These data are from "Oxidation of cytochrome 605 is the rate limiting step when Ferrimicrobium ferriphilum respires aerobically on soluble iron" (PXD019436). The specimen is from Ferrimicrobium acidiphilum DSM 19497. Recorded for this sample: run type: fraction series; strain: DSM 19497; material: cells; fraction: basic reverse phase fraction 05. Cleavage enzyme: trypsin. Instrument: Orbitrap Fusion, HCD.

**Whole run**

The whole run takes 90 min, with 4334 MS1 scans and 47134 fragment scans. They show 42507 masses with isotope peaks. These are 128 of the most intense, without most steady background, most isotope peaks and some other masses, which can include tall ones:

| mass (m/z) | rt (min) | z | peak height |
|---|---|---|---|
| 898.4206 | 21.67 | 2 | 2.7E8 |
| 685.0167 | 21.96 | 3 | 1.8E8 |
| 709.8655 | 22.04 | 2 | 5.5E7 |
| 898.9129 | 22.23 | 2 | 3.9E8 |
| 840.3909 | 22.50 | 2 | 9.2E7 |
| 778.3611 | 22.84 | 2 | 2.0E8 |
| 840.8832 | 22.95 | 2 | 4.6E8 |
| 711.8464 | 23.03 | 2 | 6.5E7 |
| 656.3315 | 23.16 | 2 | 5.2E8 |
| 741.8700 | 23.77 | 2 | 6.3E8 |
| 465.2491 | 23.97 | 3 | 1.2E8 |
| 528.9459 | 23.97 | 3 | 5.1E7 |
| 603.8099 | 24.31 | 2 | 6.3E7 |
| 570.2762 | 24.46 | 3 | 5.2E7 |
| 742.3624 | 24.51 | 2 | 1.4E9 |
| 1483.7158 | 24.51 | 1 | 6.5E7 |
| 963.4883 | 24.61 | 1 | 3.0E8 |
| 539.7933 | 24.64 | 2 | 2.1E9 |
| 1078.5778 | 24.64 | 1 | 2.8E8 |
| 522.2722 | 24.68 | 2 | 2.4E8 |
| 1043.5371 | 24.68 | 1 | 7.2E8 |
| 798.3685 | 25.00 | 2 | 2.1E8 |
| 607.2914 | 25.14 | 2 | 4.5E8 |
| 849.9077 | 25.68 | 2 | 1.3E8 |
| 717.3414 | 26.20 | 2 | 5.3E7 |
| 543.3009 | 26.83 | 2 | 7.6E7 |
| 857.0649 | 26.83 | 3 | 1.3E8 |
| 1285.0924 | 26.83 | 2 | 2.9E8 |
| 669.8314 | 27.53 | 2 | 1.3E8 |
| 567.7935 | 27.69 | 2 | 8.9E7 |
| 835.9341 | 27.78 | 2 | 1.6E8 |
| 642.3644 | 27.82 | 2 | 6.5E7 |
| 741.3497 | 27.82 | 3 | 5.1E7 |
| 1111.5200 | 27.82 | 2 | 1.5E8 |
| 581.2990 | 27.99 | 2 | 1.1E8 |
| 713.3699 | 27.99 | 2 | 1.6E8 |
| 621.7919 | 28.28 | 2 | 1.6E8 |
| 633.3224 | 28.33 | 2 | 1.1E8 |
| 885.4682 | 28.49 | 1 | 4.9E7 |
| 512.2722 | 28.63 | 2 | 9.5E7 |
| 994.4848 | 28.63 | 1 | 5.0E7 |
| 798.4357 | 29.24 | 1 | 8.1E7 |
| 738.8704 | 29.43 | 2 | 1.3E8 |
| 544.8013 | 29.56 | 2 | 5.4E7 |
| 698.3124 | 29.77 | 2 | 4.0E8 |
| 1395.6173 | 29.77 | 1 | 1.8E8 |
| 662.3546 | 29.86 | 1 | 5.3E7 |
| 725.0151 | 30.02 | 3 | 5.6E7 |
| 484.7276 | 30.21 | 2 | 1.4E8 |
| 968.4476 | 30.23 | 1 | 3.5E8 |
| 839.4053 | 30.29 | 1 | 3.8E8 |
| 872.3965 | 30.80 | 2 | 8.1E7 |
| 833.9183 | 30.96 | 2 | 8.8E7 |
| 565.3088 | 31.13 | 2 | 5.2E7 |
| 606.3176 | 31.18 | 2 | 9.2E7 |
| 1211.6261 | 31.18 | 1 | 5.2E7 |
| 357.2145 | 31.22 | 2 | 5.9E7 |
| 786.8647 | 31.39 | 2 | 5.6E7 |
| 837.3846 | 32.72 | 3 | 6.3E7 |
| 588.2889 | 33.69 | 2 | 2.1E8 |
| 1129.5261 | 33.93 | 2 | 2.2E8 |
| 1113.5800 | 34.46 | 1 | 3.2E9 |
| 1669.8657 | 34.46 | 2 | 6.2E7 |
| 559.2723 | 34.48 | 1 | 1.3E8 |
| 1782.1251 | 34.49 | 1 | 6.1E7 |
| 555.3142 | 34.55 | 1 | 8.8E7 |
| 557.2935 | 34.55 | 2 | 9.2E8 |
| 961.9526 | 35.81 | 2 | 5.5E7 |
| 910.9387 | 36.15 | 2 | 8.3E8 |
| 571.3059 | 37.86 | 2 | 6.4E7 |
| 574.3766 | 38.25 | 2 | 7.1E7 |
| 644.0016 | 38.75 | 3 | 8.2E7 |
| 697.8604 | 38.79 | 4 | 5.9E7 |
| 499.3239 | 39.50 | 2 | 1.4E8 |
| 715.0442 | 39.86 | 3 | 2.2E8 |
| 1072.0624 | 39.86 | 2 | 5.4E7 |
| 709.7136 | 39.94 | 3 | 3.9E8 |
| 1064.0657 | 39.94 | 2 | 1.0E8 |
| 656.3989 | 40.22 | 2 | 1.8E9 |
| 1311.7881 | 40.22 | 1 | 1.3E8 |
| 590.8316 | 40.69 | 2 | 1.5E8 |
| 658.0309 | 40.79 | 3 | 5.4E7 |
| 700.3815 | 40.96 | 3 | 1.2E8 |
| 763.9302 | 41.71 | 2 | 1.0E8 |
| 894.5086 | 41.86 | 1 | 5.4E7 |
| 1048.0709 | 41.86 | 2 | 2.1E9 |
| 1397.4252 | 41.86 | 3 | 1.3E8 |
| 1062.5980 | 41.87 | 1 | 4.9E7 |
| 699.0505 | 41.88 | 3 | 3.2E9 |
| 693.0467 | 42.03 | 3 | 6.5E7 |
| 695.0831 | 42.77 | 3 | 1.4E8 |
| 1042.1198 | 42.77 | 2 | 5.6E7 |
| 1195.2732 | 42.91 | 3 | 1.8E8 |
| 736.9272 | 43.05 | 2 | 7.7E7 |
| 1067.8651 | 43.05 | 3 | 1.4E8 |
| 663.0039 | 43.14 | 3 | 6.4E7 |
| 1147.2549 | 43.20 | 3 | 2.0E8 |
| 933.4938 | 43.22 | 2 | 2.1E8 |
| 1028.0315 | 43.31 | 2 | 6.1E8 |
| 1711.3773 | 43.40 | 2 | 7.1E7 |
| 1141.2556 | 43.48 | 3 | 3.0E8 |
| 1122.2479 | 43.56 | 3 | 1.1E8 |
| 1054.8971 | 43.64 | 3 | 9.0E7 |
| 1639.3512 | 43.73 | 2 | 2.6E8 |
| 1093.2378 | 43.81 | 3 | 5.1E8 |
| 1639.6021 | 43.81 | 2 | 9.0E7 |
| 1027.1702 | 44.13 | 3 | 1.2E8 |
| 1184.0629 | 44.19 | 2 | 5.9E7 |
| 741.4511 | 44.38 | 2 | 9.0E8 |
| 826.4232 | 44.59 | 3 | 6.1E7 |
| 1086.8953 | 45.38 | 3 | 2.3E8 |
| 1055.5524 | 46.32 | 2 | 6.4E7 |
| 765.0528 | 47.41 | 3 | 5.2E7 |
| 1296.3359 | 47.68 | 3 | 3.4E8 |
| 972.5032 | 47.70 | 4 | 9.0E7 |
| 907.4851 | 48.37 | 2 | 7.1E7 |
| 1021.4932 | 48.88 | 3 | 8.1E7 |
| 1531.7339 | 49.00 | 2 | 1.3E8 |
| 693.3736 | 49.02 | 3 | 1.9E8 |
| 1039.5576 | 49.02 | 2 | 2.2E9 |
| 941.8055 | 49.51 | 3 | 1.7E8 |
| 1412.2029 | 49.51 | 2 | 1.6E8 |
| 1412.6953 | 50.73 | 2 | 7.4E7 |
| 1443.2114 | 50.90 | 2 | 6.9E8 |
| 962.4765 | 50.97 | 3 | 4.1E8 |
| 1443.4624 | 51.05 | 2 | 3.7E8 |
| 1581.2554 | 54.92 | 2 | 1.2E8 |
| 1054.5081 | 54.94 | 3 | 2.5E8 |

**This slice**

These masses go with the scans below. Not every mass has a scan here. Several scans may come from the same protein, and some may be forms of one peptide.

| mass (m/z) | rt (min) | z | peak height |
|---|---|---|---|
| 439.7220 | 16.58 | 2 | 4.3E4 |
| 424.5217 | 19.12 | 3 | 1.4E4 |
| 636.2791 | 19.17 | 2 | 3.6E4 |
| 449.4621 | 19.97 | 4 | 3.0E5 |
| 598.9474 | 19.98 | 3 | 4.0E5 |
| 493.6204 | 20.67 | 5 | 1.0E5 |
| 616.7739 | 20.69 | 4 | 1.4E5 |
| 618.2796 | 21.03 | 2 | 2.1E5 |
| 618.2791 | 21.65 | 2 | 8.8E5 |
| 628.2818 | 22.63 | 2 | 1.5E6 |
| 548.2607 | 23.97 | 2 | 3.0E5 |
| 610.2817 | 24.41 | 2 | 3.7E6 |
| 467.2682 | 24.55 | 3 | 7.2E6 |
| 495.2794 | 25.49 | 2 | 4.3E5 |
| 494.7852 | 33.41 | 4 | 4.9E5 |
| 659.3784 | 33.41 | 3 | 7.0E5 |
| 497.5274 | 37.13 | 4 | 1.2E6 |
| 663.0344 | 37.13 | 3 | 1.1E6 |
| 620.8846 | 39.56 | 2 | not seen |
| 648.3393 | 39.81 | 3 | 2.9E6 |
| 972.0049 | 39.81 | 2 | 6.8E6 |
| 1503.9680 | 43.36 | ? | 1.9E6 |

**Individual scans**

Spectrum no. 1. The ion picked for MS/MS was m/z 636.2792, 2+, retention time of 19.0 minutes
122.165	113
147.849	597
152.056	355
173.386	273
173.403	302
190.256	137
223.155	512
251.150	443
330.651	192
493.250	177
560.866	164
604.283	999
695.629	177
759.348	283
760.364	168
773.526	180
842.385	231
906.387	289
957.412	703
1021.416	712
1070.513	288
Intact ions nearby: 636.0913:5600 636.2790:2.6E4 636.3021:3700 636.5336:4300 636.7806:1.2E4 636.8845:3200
Interpretation: HIDM[+15.9949]PC[+57.0215]TPER [90%]
From: Carbon monoxide dehydrogenase large chain (cutL4, A0A0D8FQ56)
Marked peaks: 604.283 is precursor-CH4SO++ | 1021.416 is y8 | 957.412 is y8-CH4SO | 223.155 is a2 | 251.150 is b2 | 906.387 is y7 | 759.348 is y6 | 842.385 is y7-CH4SO

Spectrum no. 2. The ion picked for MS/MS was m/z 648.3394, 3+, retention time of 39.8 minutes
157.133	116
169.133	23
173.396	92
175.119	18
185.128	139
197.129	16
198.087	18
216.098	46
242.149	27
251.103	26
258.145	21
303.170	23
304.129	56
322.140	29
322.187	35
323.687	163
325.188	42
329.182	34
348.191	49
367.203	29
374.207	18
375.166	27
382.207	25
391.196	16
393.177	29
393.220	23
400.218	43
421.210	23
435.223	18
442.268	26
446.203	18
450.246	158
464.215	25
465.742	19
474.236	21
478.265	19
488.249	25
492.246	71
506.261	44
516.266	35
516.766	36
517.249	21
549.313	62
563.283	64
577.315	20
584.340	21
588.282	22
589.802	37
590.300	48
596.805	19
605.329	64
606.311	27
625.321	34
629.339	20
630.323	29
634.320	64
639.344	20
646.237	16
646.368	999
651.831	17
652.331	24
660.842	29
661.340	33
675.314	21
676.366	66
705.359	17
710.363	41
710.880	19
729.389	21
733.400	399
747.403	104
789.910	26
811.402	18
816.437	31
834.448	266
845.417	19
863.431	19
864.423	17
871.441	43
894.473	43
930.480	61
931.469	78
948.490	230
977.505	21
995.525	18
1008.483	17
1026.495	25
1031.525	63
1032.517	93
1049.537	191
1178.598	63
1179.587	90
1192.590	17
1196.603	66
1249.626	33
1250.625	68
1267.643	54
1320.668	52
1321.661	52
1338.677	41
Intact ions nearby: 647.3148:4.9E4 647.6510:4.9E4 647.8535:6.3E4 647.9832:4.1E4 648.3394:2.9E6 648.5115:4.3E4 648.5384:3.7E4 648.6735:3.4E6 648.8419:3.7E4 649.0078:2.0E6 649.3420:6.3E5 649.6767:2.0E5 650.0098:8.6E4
Interpretation: IAYSAVAAFTNTSPVGAFR [99%]
From: Carbon monoxide dehydrogenase large chain (cutL4, A0A0D8FQ56)
Marked peaks: 646.368 is y6 | 733.400 is y7 | 834.448 is y8 | 948.490 is y9 | 1049.537 is y10 | 323.687 is y6++ | 450.246 is y4 | 185.128 is b2 | 157.133 is a2 | 747.403 is b8 | 1032.517 is y10-NH3 | 1179.587 is y11-NH3 | 931.469 is y9-NH3 | 1250.625 is y12-NH3 | 1196.603 is y11 | 676.366 is b7 | 605.329 is b6 | 634.320 is y12++ | 1178.598 is y11-H2O | 1031.525 is y10-H2O | 549.313 is y5 | 930.480 is y9-H2O | 304.129 is internal AYS-H2O | 1267.643 is y12 | 1321.661 is y13-NH3 | 1320.668 is y13-H2O | 348.191 is b3 | 590.300 is y11-H2O++ isotope | 216.098 is internal TN | 506.261 is b5 | 894.473 is b9 | 325.188 is internal PVGA | 1338.677 is y13 | 589.802 is y11-H2O++ | 516.766 is y10-H2O++ isotope | 322.187 is y2 | 516.266 is y10-H2O++ | 329.182 is internal SAVA | 625.321 is y12-H2O++ | 661.340 is y13-H2O++ isotope | 1249.626 is y12-H2O | 816.437 is y8-H2O | 393.177 is internal AYSA | 367.203 is y7++ | 660.842 is y13-H2O++ | 322.140 is internal AYS | 242.149 is internal AVA | 251.103 is internal YS | 464.215 is internal FTNT | 488.249 is b5-H2O | 421.210 is internal YSAV | 169.133 is internal PV-CO | 393.220 is y3 | 977.505 is b10-H2O | 258.145 is internal SAV | 729.389 is b8-H2O | 629.339 is y6-NH3 | 478.265 is a5 | 465.742 is y9-H2O++ | 198.087 is internal TN-H2O | 995.525 is b10 | 435.223 is b4 | 175.119 is y1 | 1192.590 is b12-H2O | 197.129 is internal PV | 391.196 is internal AAFT

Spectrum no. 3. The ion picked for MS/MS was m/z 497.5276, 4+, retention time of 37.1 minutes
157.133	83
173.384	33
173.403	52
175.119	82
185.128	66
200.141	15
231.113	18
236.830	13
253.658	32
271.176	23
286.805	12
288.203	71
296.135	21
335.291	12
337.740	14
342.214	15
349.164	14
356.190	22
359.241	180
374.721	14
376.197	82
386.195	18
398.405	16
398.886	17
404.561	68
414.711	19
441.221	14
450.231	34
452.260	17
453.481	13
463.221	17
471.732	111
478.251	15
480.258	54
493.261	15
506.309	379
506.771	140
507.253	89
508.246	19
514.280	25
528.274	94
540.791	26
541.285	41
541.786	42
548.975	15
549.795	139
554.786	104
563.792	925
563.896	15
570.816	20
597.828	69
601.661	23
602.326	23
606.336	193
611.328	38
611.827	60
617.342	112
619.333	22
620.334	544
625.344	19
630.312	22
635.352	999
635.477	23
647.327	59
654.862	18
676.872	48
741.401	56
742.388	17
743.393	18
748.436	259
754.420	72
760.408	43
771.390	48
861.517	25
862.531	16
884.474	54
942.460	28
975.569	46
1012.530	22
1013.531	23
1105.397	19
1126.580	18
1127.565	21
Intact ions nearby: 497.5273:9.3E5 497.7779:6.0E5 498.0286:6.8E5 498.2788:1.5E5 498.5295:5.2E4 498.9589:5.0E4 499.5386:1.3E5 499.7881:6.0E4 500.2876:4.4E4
Interpretation: LATGHPGHLQNLIEFALR [99%]
From: Amidohydrolase (FEAC_09210, A0A0D8FWB9)
Marked peaks: 635.352 is y5 | 563.792 is b11++ | 620.334 is b12++ | 506.309 is y4 | 748.436 is y6 | 359.241 is y3 | 506.771 is b10++ | 617.342 is y5-H2O | 554.786 is b11-H2O++ | 157.133 is a2 | 376.197 is b11+++ | 175.119 is y1 | 754.420 is y13++ | 288.203 is y2 | 185.128 is b2 | 611.827 is b12-NH3++ | 647.327 is internal PGHLQN | 741.401 is b14++ | 480.258 is b5 | 884.474 is b9 | 771.390 is b8 | 676.872 is b13++ | 975.569 is y8 | 611.328 is b12-H2O++ | 253.658 is y4++ | 861.517 is y7 | 1013.531 is b10 isotope | 601.661 is y16+++ | 271.176 is y2-NH3 | 356.190 is internal LQN | 1012.530 is b10 | 296.135 is internal TGH | 625.344 is y17+++ | 1126.580 is b11 | 386.195 is b8++ | 743.393 is a8 | 452.260 is a5 | 342.214 is y3-NH3 | 548.975 is y14+++ | 374.721 is y6++ | 349.164 is internal GHPG

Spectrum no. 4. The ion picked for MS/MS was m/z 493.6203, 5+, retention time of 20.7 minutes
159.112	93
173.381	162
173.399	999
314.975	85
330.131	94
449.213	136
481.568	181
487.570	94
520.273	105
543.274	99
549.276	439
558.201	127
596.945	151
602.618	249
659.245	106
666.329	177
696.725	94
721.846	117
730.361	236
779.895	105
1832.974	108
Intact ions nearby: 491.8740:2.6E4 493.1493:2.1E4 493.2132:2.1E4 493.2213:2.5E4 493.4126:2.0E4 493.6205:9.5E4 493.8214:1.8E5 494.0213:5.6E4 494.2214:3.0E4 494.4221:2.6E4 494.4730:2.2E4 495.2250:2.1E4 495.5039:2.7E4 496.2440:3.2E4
Interpretation: NPGC[+57.0215]ETC[+57.0215]SVQTHDLVDHTHTR [90%]
From: Putative adenylyltransferase/sulfurtransferase MoeZ (moeZ, A0A0D8FYZ0)
Marked peaks: 549.276 is y14+++ | 602.618 is y15+++ | 730.361 is y12++ | 666.329 is y11++ | 558.201 is b5 | 721.846 is y12-NH3++ | 659.245 is b6 | 779.895 is y13++

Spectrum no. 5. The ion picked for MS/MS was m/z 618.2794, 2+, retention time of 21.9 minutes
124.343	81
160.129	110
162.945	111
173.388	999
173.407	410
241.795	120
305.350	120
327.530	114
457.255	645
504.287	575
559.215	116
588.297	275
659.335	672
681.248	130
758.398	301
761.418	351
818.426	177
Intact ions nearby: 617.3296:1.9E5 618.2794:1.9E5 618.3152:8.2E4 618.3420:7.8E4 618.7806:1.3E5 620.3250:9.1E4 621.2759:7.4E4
Interpretation: SENM[+15.9949]VAMPQGR [90%]
From: Carbon monoxide dehydrogenase large chain (cutL4, A0A0D8FQ56)
Marked peaks: 659.335 is y6 | 457.255 is y4 | 758.398 is y7 | 588.297 is y5 | 559.215 is b5-H2O

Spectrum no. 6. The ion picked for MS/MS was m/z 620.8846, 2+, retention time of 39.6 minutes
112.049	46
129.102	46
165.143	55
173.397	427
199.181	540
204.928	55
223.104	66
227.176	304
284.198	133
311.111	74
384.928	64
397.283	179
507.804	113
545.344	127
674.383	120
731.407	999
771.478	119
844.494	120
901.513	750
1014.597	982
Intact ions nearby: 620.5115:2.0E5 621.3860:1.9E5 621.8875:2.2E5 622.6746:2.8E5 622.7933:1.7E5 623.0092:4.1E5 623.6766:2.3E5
Interpretation: LILGIGETLVGR [99%]
From: Putative adenylyltransferase/sulfurtransferase MoeZ (moeZ, A0A0D8FYZ0)
Marked peaks: 731.407 is y7 | 1014.597 is y10 | 901.513 is y9 | 199.181 is a2 | 227.176 is b2 | 397.283 is b4 | 284.198 is internal ILG | 545.344 is y5 | 674.383 is y6 | 844.494 is y8 | 507.804 is y10++

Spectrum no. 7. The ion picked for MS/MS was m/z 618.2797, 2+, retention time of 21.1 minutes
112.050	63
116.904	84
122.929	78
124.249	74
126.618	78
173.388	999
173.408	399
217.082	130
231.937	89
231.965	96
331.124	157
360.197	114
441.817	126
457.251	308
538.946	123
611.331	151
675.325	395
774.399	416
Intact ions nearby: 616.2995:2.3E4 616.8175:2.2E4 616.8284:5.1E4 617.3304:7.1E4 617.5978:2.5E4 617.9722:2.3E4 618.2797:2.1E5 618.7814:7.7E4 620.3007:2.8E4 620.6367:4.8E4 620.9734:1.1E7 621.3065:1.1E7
Interpretation: SENMVAM[+15.9949]PQGR [99%]
From: Carbon monoxide dehydrogenase large chain (cutL4, A0A0D8FQ56)
Marked peaks: 774.399 is y7 | 675.325 is y6 | 457.251 is y4 | 331.124 is b3 | 217.082 is b2 | 360.197 is y3

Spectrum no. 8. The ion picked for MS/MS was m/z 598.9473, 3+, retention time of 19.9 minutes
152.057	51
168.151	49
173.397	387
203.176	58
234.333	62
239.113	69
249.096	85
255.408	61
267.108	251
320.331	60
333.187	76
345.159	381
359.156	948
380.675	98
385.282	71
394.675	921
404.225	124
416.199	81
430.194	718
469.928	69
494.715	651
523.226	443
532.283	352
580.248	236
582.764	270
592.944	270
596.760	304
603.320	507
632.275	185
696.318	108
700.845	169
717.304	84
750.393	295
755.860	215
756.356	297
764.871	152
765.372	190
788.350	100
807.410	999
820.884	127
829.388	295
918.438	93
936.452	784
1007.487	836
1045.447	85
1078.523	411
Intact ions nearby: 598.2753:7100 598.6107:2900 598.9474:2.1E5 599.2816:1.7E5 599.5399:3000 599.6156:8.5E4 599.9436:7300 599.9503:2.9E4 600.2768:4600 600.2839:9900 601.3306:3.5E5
Interpretation: HEQGAGHAAEGFAQATGR [90%]
Marked peaks: 807.410 is y8 | 359.156 is b7++ | 394.675 is b8++ | 1007.487 is y10 | 936.452 is y9 | 430.194 is b9++ | 494.715 is b10++ | 603.320 is y6 | 523.226 is b5 | 1078.523 is y11 | 532.283 is y5 | 596.760 is b12++ | 756.356 is y16-NH3++ | 750.393 is y7 | 829.388 is y17++ | 592.944 is precursor-H2O+++ | 267.108 is b2 | 580.248 is b6 | 755.860 is y16-H2O++ | 765.372 is y16++ isotope | 632.275 is b13++ | 700.845 is y15++ | 764.871 is y16++ | 820.884 is y17-NH3++ | 404.225 is y4 | 788.350 is b8 | 918.438 is y9-H2O | 249.096 is b2-H2O | 1045.447 is b11 | 717.304 is b7 | 333.187 is y3 | 239.113 is a2

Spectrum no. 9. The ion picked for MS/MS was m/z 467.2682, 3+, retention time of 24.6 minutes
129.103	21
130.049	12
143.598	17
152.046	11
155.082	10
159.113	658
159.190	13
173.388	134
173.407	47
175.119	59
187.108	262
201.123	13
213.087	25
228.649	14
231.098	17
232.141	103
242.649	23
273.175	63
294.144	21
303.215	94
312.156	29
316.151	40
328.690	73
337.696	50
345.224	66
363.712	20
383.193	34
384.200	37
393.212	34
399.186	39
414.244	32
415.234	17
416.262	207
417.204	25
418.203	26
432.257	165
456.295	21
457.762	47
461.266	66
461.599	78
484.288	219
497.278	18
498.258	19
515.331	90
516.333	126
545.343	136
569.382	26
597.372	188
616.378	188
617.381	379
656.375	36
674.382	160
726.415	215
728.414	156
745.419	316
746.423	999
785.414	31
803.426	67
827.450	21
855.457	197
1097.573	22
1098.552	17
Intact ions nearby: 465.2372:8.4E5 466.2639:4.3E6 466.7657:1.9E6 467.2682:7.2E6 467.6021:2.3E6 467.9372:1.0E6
Interpretation: VRVQ[+0.9840]LEEIEKR [95%]
From: Uncharacterized protein (FEAC_09580, A0A0D8FVX7)
Marked peaks: 484.288 is b4 | 726.415 is b6 | 855.457 is b7 | 597.372 is b5 | 432.257 is y3 | 674.382 is y5 | 545.343 is y4 | 303.215 is y2 | 461.599 is precursor-H2O+++ isotope | 328.690 is y5-H2O++ | 803.426 is y6 | 461.266 is precursor-H2O+++ | 273.175 is y4++ | 175.119 is y1 | 337.696 is y5++ | 656.375 is y5-H2O | 393.212 is y6-H2O++ | 414.244 is y3-H2O | 785.414 is y6-H2O | 569.382 is a5 | 242.649 is b4++ | 456.295 is a4 | 363.712 is b6++ | 143.598 is y2-NH3++ | 415.234 is y3-NH3

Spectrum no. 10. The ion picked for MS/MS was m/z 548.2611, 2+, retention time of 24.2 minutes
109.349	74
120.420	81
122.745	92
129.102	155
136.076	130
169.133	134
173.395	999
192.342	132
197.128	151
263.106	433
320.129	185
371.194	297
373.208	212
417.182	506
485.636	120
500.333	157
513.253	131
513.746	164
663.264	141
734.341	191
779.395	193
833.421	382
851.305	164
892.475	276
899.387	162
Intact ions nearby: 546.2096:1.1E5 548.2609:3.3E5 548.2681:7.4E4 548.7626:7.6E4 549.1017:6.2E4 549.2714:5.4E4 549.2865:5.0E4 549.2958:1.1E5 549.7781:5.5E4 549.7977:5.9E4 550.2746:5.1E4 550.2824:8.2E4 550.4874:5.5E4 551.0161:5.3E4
Interpretation: VPPGPGSSPGPM[+15.9949] [75%] or something else [25%]
From: Ycf48-like protein (hcf1363, A0A0D8FRF0), if the peptide is right
Marked peaks: 417.182 is y4 | 263.106 is y2 | 833.421 is b10 | 320.129 is y3 | 899.387 is y10 | 197.128 is b2 | 169.133 is a2

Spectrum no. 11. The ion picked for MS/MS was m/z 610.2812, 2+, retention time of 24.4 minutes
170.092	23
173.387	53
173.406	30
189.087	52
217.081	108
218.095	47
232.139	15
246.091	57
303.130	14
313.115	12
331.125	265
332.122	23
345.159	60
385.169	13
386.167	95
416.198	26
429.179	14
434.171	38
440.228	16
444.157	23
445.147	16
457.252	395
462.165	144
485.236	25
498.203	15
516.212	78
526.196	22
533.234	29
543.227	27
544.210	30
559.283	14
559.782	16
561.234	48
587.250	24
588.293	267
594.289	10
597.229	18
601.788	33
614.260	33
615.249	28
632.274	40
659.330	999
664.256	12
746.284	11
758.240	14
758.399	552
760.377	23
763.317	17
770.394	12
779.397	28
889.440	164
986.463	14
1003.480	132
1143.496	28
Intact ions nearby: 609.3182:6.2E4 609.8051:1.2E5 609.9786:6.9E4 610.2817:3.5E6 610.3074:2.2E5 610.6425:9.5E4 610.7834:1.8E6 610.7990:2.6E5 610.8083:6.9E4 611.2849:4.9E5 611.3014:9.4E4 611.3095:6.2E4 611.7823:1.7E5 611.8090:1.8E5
Compared with scan 5, this peptide measures about 16.00 Da lighter. Recurring here: that scan's y4, y5, y6 and y7.
Interpretation: SENMVAMPQGR [99%]
From: Carbon monoxide dehydrogenase large chain (cutL4, A0A0D8FQ56)
Marked peaks: 659.330 is y6 | 758.399 is y7 | 457.252 is y4 | 588.293 is y5 | 331.125 is b3 | 889.440 is y8 | 462.165 is b4 | 1003.480 is y9 | 217.081 is b2 | 345.159 is internal NMV | 246.091 is internal NM | 189.087 is a2 | 561.234 is b5 | 218.095 is internal NM-CO | 632.274 is b6 | 434.171 is a4 | 614.260 is b6-H2O | 544.210 is b5-NH3 | 615.249 is b6-NH3 | 543.227 is b5-H2O | 416.198 is internal NMVA | 444.157 is b4-H2O | 763.317 is b7 | 440.228 is y4-NH3 | 232.139 is y2 | 986.463 is y9-NH3 | 303.130 is a3 | 313.115 is b3-H2O | 746.284 is b7-NH3

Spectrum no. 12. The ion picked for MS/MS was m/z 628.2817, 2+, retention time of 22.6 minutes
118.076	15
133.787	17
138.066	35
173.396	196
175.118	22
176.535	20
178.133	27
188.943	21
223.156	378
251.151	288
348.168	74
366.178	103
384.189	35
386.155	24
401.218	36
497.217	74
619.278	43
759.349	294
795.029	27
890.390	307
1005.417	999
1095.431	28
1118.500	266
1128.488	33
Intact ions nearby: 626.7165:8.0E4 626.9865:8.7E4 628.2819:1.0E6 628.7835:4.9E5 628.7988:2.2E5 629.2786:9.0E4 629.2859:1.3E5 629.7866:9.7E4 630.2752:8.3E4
Relative to scan 1, the neutral mass is about 15.99 Da lighter. Shared peaks include scan 1's b2 and y6. Shifted by that mass: scan 1's y7 to 890.390, y8 to 1005.417.
Interpretation: HIDMPC[+57.0215]TPER [99%]
From: Carbon monoxide dehydrogenase large chain (cutL4, A0A0D8FQ56)
Marked peaks: 1005.417 is y8 | 223.156 is a2 | 890.390 is y7 | 759.349 is y6 | 251.151 is b2 | 1118.500 is y9 | 366.178 is b3 | 348.168 is b3-H2O | 497.217 is b4 | 619.278 is precursor-H2O++ | 401.218 is y3 | 384.189 is y3-NH3 | 175.118 is y1

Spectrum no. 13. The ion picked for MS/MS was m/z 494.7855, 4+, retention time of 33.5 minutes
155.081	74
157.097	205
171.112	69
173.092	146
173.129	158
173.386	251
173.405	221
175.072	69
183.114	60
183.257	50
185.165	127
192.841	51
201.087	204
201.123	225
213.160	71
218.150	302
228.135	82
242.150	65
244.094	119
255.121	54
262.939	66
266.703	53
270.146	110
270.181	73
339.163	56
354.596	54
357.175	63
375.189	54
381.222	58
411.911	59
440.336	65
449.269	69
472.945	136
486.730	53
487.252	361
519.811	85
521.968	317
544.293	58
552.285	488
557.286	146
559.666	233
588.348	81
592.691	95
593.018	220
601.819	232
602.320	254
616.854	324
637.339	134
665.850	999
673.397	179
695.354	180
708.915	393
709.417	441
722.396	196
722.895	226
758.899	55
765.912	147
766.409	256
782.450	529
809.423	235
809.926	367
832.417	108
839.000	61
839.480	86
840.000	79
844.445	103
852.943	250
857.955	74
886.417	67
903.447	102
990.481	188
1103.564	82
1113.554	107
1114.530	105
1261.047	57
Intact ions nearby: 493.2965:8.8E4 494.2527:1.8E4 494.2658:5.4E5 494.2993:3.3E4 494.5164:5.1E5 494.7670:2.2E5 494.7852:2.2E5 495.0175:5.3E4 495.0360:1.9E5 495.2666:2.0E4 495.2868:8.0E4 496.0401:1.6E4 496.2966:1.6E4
Interpretation: AEVLFALGHQLQQRPLR [99%]
From: Amidohydrolase (FEAC_09210, A0A0D8FWB9)
Marked peaks: 782.450 is y13++ | 709.417 is y12++ isotope | 708.915 is y12++ | 616.854 is y10++ | 521.968 is y13+++ | 559.666 is y14+++ | 201.087 is b2 | 673.397 is y11++ | 173.092 is a2 | 472.945 is y12+++ | 592.691 is y15+++ | 519.811 is y8++ | 588.348 is y9++ | 449.269 is y11+++ | 242.150 is internal ALG | 839.000 is y14++

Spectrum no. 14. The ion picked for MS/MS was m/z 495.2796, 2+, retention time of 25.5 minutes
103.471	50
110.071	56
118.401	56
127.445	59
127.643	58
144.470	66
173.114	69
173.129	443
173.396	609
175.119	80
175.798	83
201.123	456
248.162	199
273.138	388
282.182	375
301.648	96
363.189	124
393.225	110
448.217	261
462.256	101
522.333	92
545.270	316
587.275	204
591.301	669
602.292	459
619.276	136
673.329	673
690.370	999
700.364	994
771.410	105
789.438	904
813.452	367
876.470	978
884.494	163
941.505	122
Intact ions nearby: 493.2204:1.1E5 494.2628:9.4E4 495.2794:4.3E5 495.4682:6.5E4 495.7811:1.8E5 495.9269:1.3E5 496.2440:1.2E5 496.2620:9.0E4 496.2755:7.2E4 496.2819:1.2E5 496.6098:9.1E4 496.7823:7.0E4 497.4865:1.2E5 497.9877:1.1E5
Interpretation: LSVVEVDTK [99%]
From: Carbon monoxide dehydrogenase large chain (cutL4, A0A0D8FQ56)
Marked peaks: 690.370 is y6 | 876.470 is y8 | 789.438 is y7 | 591.301 is y5 | 201.123 is b2 | 173.129 is a2 | 282.182 is b3-H2O | 248.162 is y2 | 363.189 is y3 | 462.256 is y4

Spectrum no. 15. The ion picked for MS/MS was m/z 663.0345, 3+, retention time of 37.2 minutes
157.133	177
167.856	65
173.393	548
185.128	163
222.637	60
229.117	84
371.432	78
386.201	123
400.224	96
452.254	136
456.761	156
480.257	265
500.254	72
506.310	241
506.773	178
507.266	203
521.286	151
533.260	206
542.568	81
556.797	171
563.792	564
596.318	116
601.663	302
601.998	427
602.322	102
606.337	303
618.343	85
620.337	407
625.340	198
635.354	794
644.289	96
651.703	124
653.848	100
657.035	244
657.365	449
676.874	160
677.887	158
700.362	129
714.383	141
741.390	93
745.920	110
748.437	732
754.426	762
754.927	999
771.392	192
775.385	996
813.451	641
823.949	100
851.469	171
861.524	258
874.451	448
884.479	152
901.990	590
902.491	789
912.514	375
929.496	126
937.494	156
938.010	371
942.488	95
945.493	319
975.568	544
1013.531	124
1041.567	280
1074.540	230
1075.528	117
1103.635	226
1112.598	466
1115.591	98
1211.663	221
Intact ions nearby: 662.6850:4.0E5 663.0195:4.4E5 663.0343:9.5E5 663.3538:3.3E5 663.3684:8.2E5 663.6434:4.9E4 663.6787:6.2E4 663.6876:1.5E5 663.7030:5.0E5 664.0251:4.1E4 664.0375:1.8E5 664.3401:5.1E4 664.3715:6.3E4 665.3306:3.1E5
The same neutral mass as scan 3, at another charge and at about the same time. Shared peaks include scan 3's y4, y5, y6, y7, y8, y13++, y16+++ and y17+++.
Interpretation: LATGHPGHLQNLIEFALR [99%]
From: Amidohydrolase (FEAC_09210, A0A0D8FWB9)
Marked peaks: 754.927 is y13++ isotope | 635.354 is y5 | 902.491 is y16++ isotope | 754.426 is y13++ | 748.437 is y6 | 901.990 is y16++ | 563.792 is b11++ | 975.568 is y8 | 657.365 is precursor-NH3+++ | 601.998 is y16+++ isotope | 620.337 is b12++ | 601.663 is y16+++ | 480.257 is b5 | 861.524 is y7 | 657.035 is precursor-H2O+++ | 506.310 is y4 | 1103.635 is y9 | 625.340 is y17+++ | 771.392 is b8 | 506.773 is b10++ | 157.133 is a2 | 851.469 is y15++ | 185.128 is b2 | 676.874 is b13++ | 884.479 is b9 | 386.201 is b8++ | 745.920 is y13-NH3++ | 741.390 is b14++
Looks chimeric with: LSDRELVVEAVIEDEAAK [z=3] - 533.260 is y5 | 714.383 is b6 | 775.385 is y7 | 813.451 is b7 | 874.451 is y8 | 912.514 is b8 | 945.493 is y9 | 1041.567 is b9 | 1074.540 is y10 | 1112.598 is b10 | 1211.663 is b11

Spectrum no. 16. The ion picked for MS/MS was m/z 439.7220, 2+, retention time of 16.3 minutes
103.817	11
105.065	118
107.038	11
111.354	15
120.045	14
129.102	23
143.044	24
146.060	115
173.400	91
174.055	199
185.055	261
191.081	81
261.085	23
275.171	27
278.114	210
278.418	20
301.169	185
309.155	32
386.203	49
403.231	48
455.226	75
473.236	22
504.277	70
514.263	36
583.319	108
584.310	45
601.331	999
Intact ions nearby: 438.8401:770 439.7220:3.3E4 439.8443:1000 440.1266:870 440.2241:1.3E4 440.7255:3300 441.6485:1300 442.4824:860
Interpretation: unidentified

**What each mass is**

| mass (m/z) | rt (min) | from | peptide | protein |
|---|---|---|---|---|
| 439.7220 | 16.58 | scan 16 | unassigned | - |
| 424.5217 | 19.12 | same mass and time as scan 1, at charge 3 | HIDM[+15.9949]PC[+57.0215]TPER | cutL4 |
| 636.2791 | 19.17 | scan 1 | HIDM[+15.9949]PC[+57.0215]TPER | cutL4 |
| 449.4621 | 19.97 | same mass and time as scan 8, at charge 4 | HEQGAGHAAEGFAQATGR | - |
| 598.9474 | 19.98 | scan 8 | HEQGAGHAAEGFAQATGR | - |
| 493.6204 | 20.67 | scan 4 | NPGC[+57.0215]ETC[+57.0215]SVQTHDLVDHTHTR | moeZ |
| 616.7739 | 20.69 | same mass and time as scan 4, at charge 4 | NPGC[+57.0215]ETC[+57.0215]SVQTHDLVDHTHTR | moeZ |
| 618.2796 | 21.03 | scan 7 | SENMVAM[+15.9949]PQGR | cutL4 |
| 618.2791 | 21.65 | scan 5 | SENM[+15.9949]VAMPQGR | cutL4 |
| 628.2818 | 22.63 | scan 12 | HIDMPC[+57.0215]TPER | cutL4 |
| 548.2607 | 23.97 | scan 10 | VPPGPGSSPGPM[+15.9949] (uncertain) | Ycf48-like protein (A0A0D8FRF0), if the peptide is right |
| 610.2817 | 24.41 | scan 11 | SENMVAMPQGR | cutL4 |
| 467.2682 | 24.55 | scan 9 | VRVQ[+0.9840]LEEIEKR | Uncharacterized protein (A0A0D8FVX7) |
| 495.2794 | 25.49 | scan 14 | LSVVEVDTK | cutL4 |
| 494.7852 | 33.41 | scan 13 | AEVLFALGHQLQQRPLR | Amidohydrolase (A0A0D8FWB9) |
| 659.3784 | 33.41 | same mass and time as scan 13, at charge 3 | AEVLFALGHQLQQRPLR | Amidohydrolase (A0A0D8FWB9) |
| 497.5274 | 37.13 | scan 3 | LATGHPGHLQNLIEFALR | Amidohydrolase (A0A0D8FWB9) |
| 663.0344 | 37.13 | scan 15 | LATGHPGHLQNLIEFALR | Amidohydrolase (A0A0D8FWB9) |
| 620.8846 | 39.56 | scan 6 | LILGIGETLVGR | moeZ |
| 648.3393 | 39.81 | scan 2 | IAYSAVAAFTNTSPVGAFR | cutL4 |
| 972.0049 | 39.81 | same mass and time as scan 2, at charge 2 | IAYSAVAAFTNTSPVGAFR | cutL4 |
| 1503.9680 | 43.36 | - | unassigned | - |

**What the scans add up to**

- Scans 1, 2, 5, 7, 11, 12 and 14: 4 peptides of Carbon monoxide dehydrogenase large chain (cutL4, A0A0D8FQ56). These scans cover residues 275-285, 340-358, 615-623 and 740-749 of its 792 residues.
- Scans 3, 13 and 15: 2 peptides of Amidohydrolase (FEAC_09210, A0A0D8FWB9). These scans cover residues 197-213 and 248-265 of its 386 residues.
- Scans 4 and 6: 2 peptides of Putative adenylyltransferase/sulfurtransferase MoeZ (moeZ, A0A0D8FYZ0). These scans cover residues 329-340 and 359-379 of its 381 residues.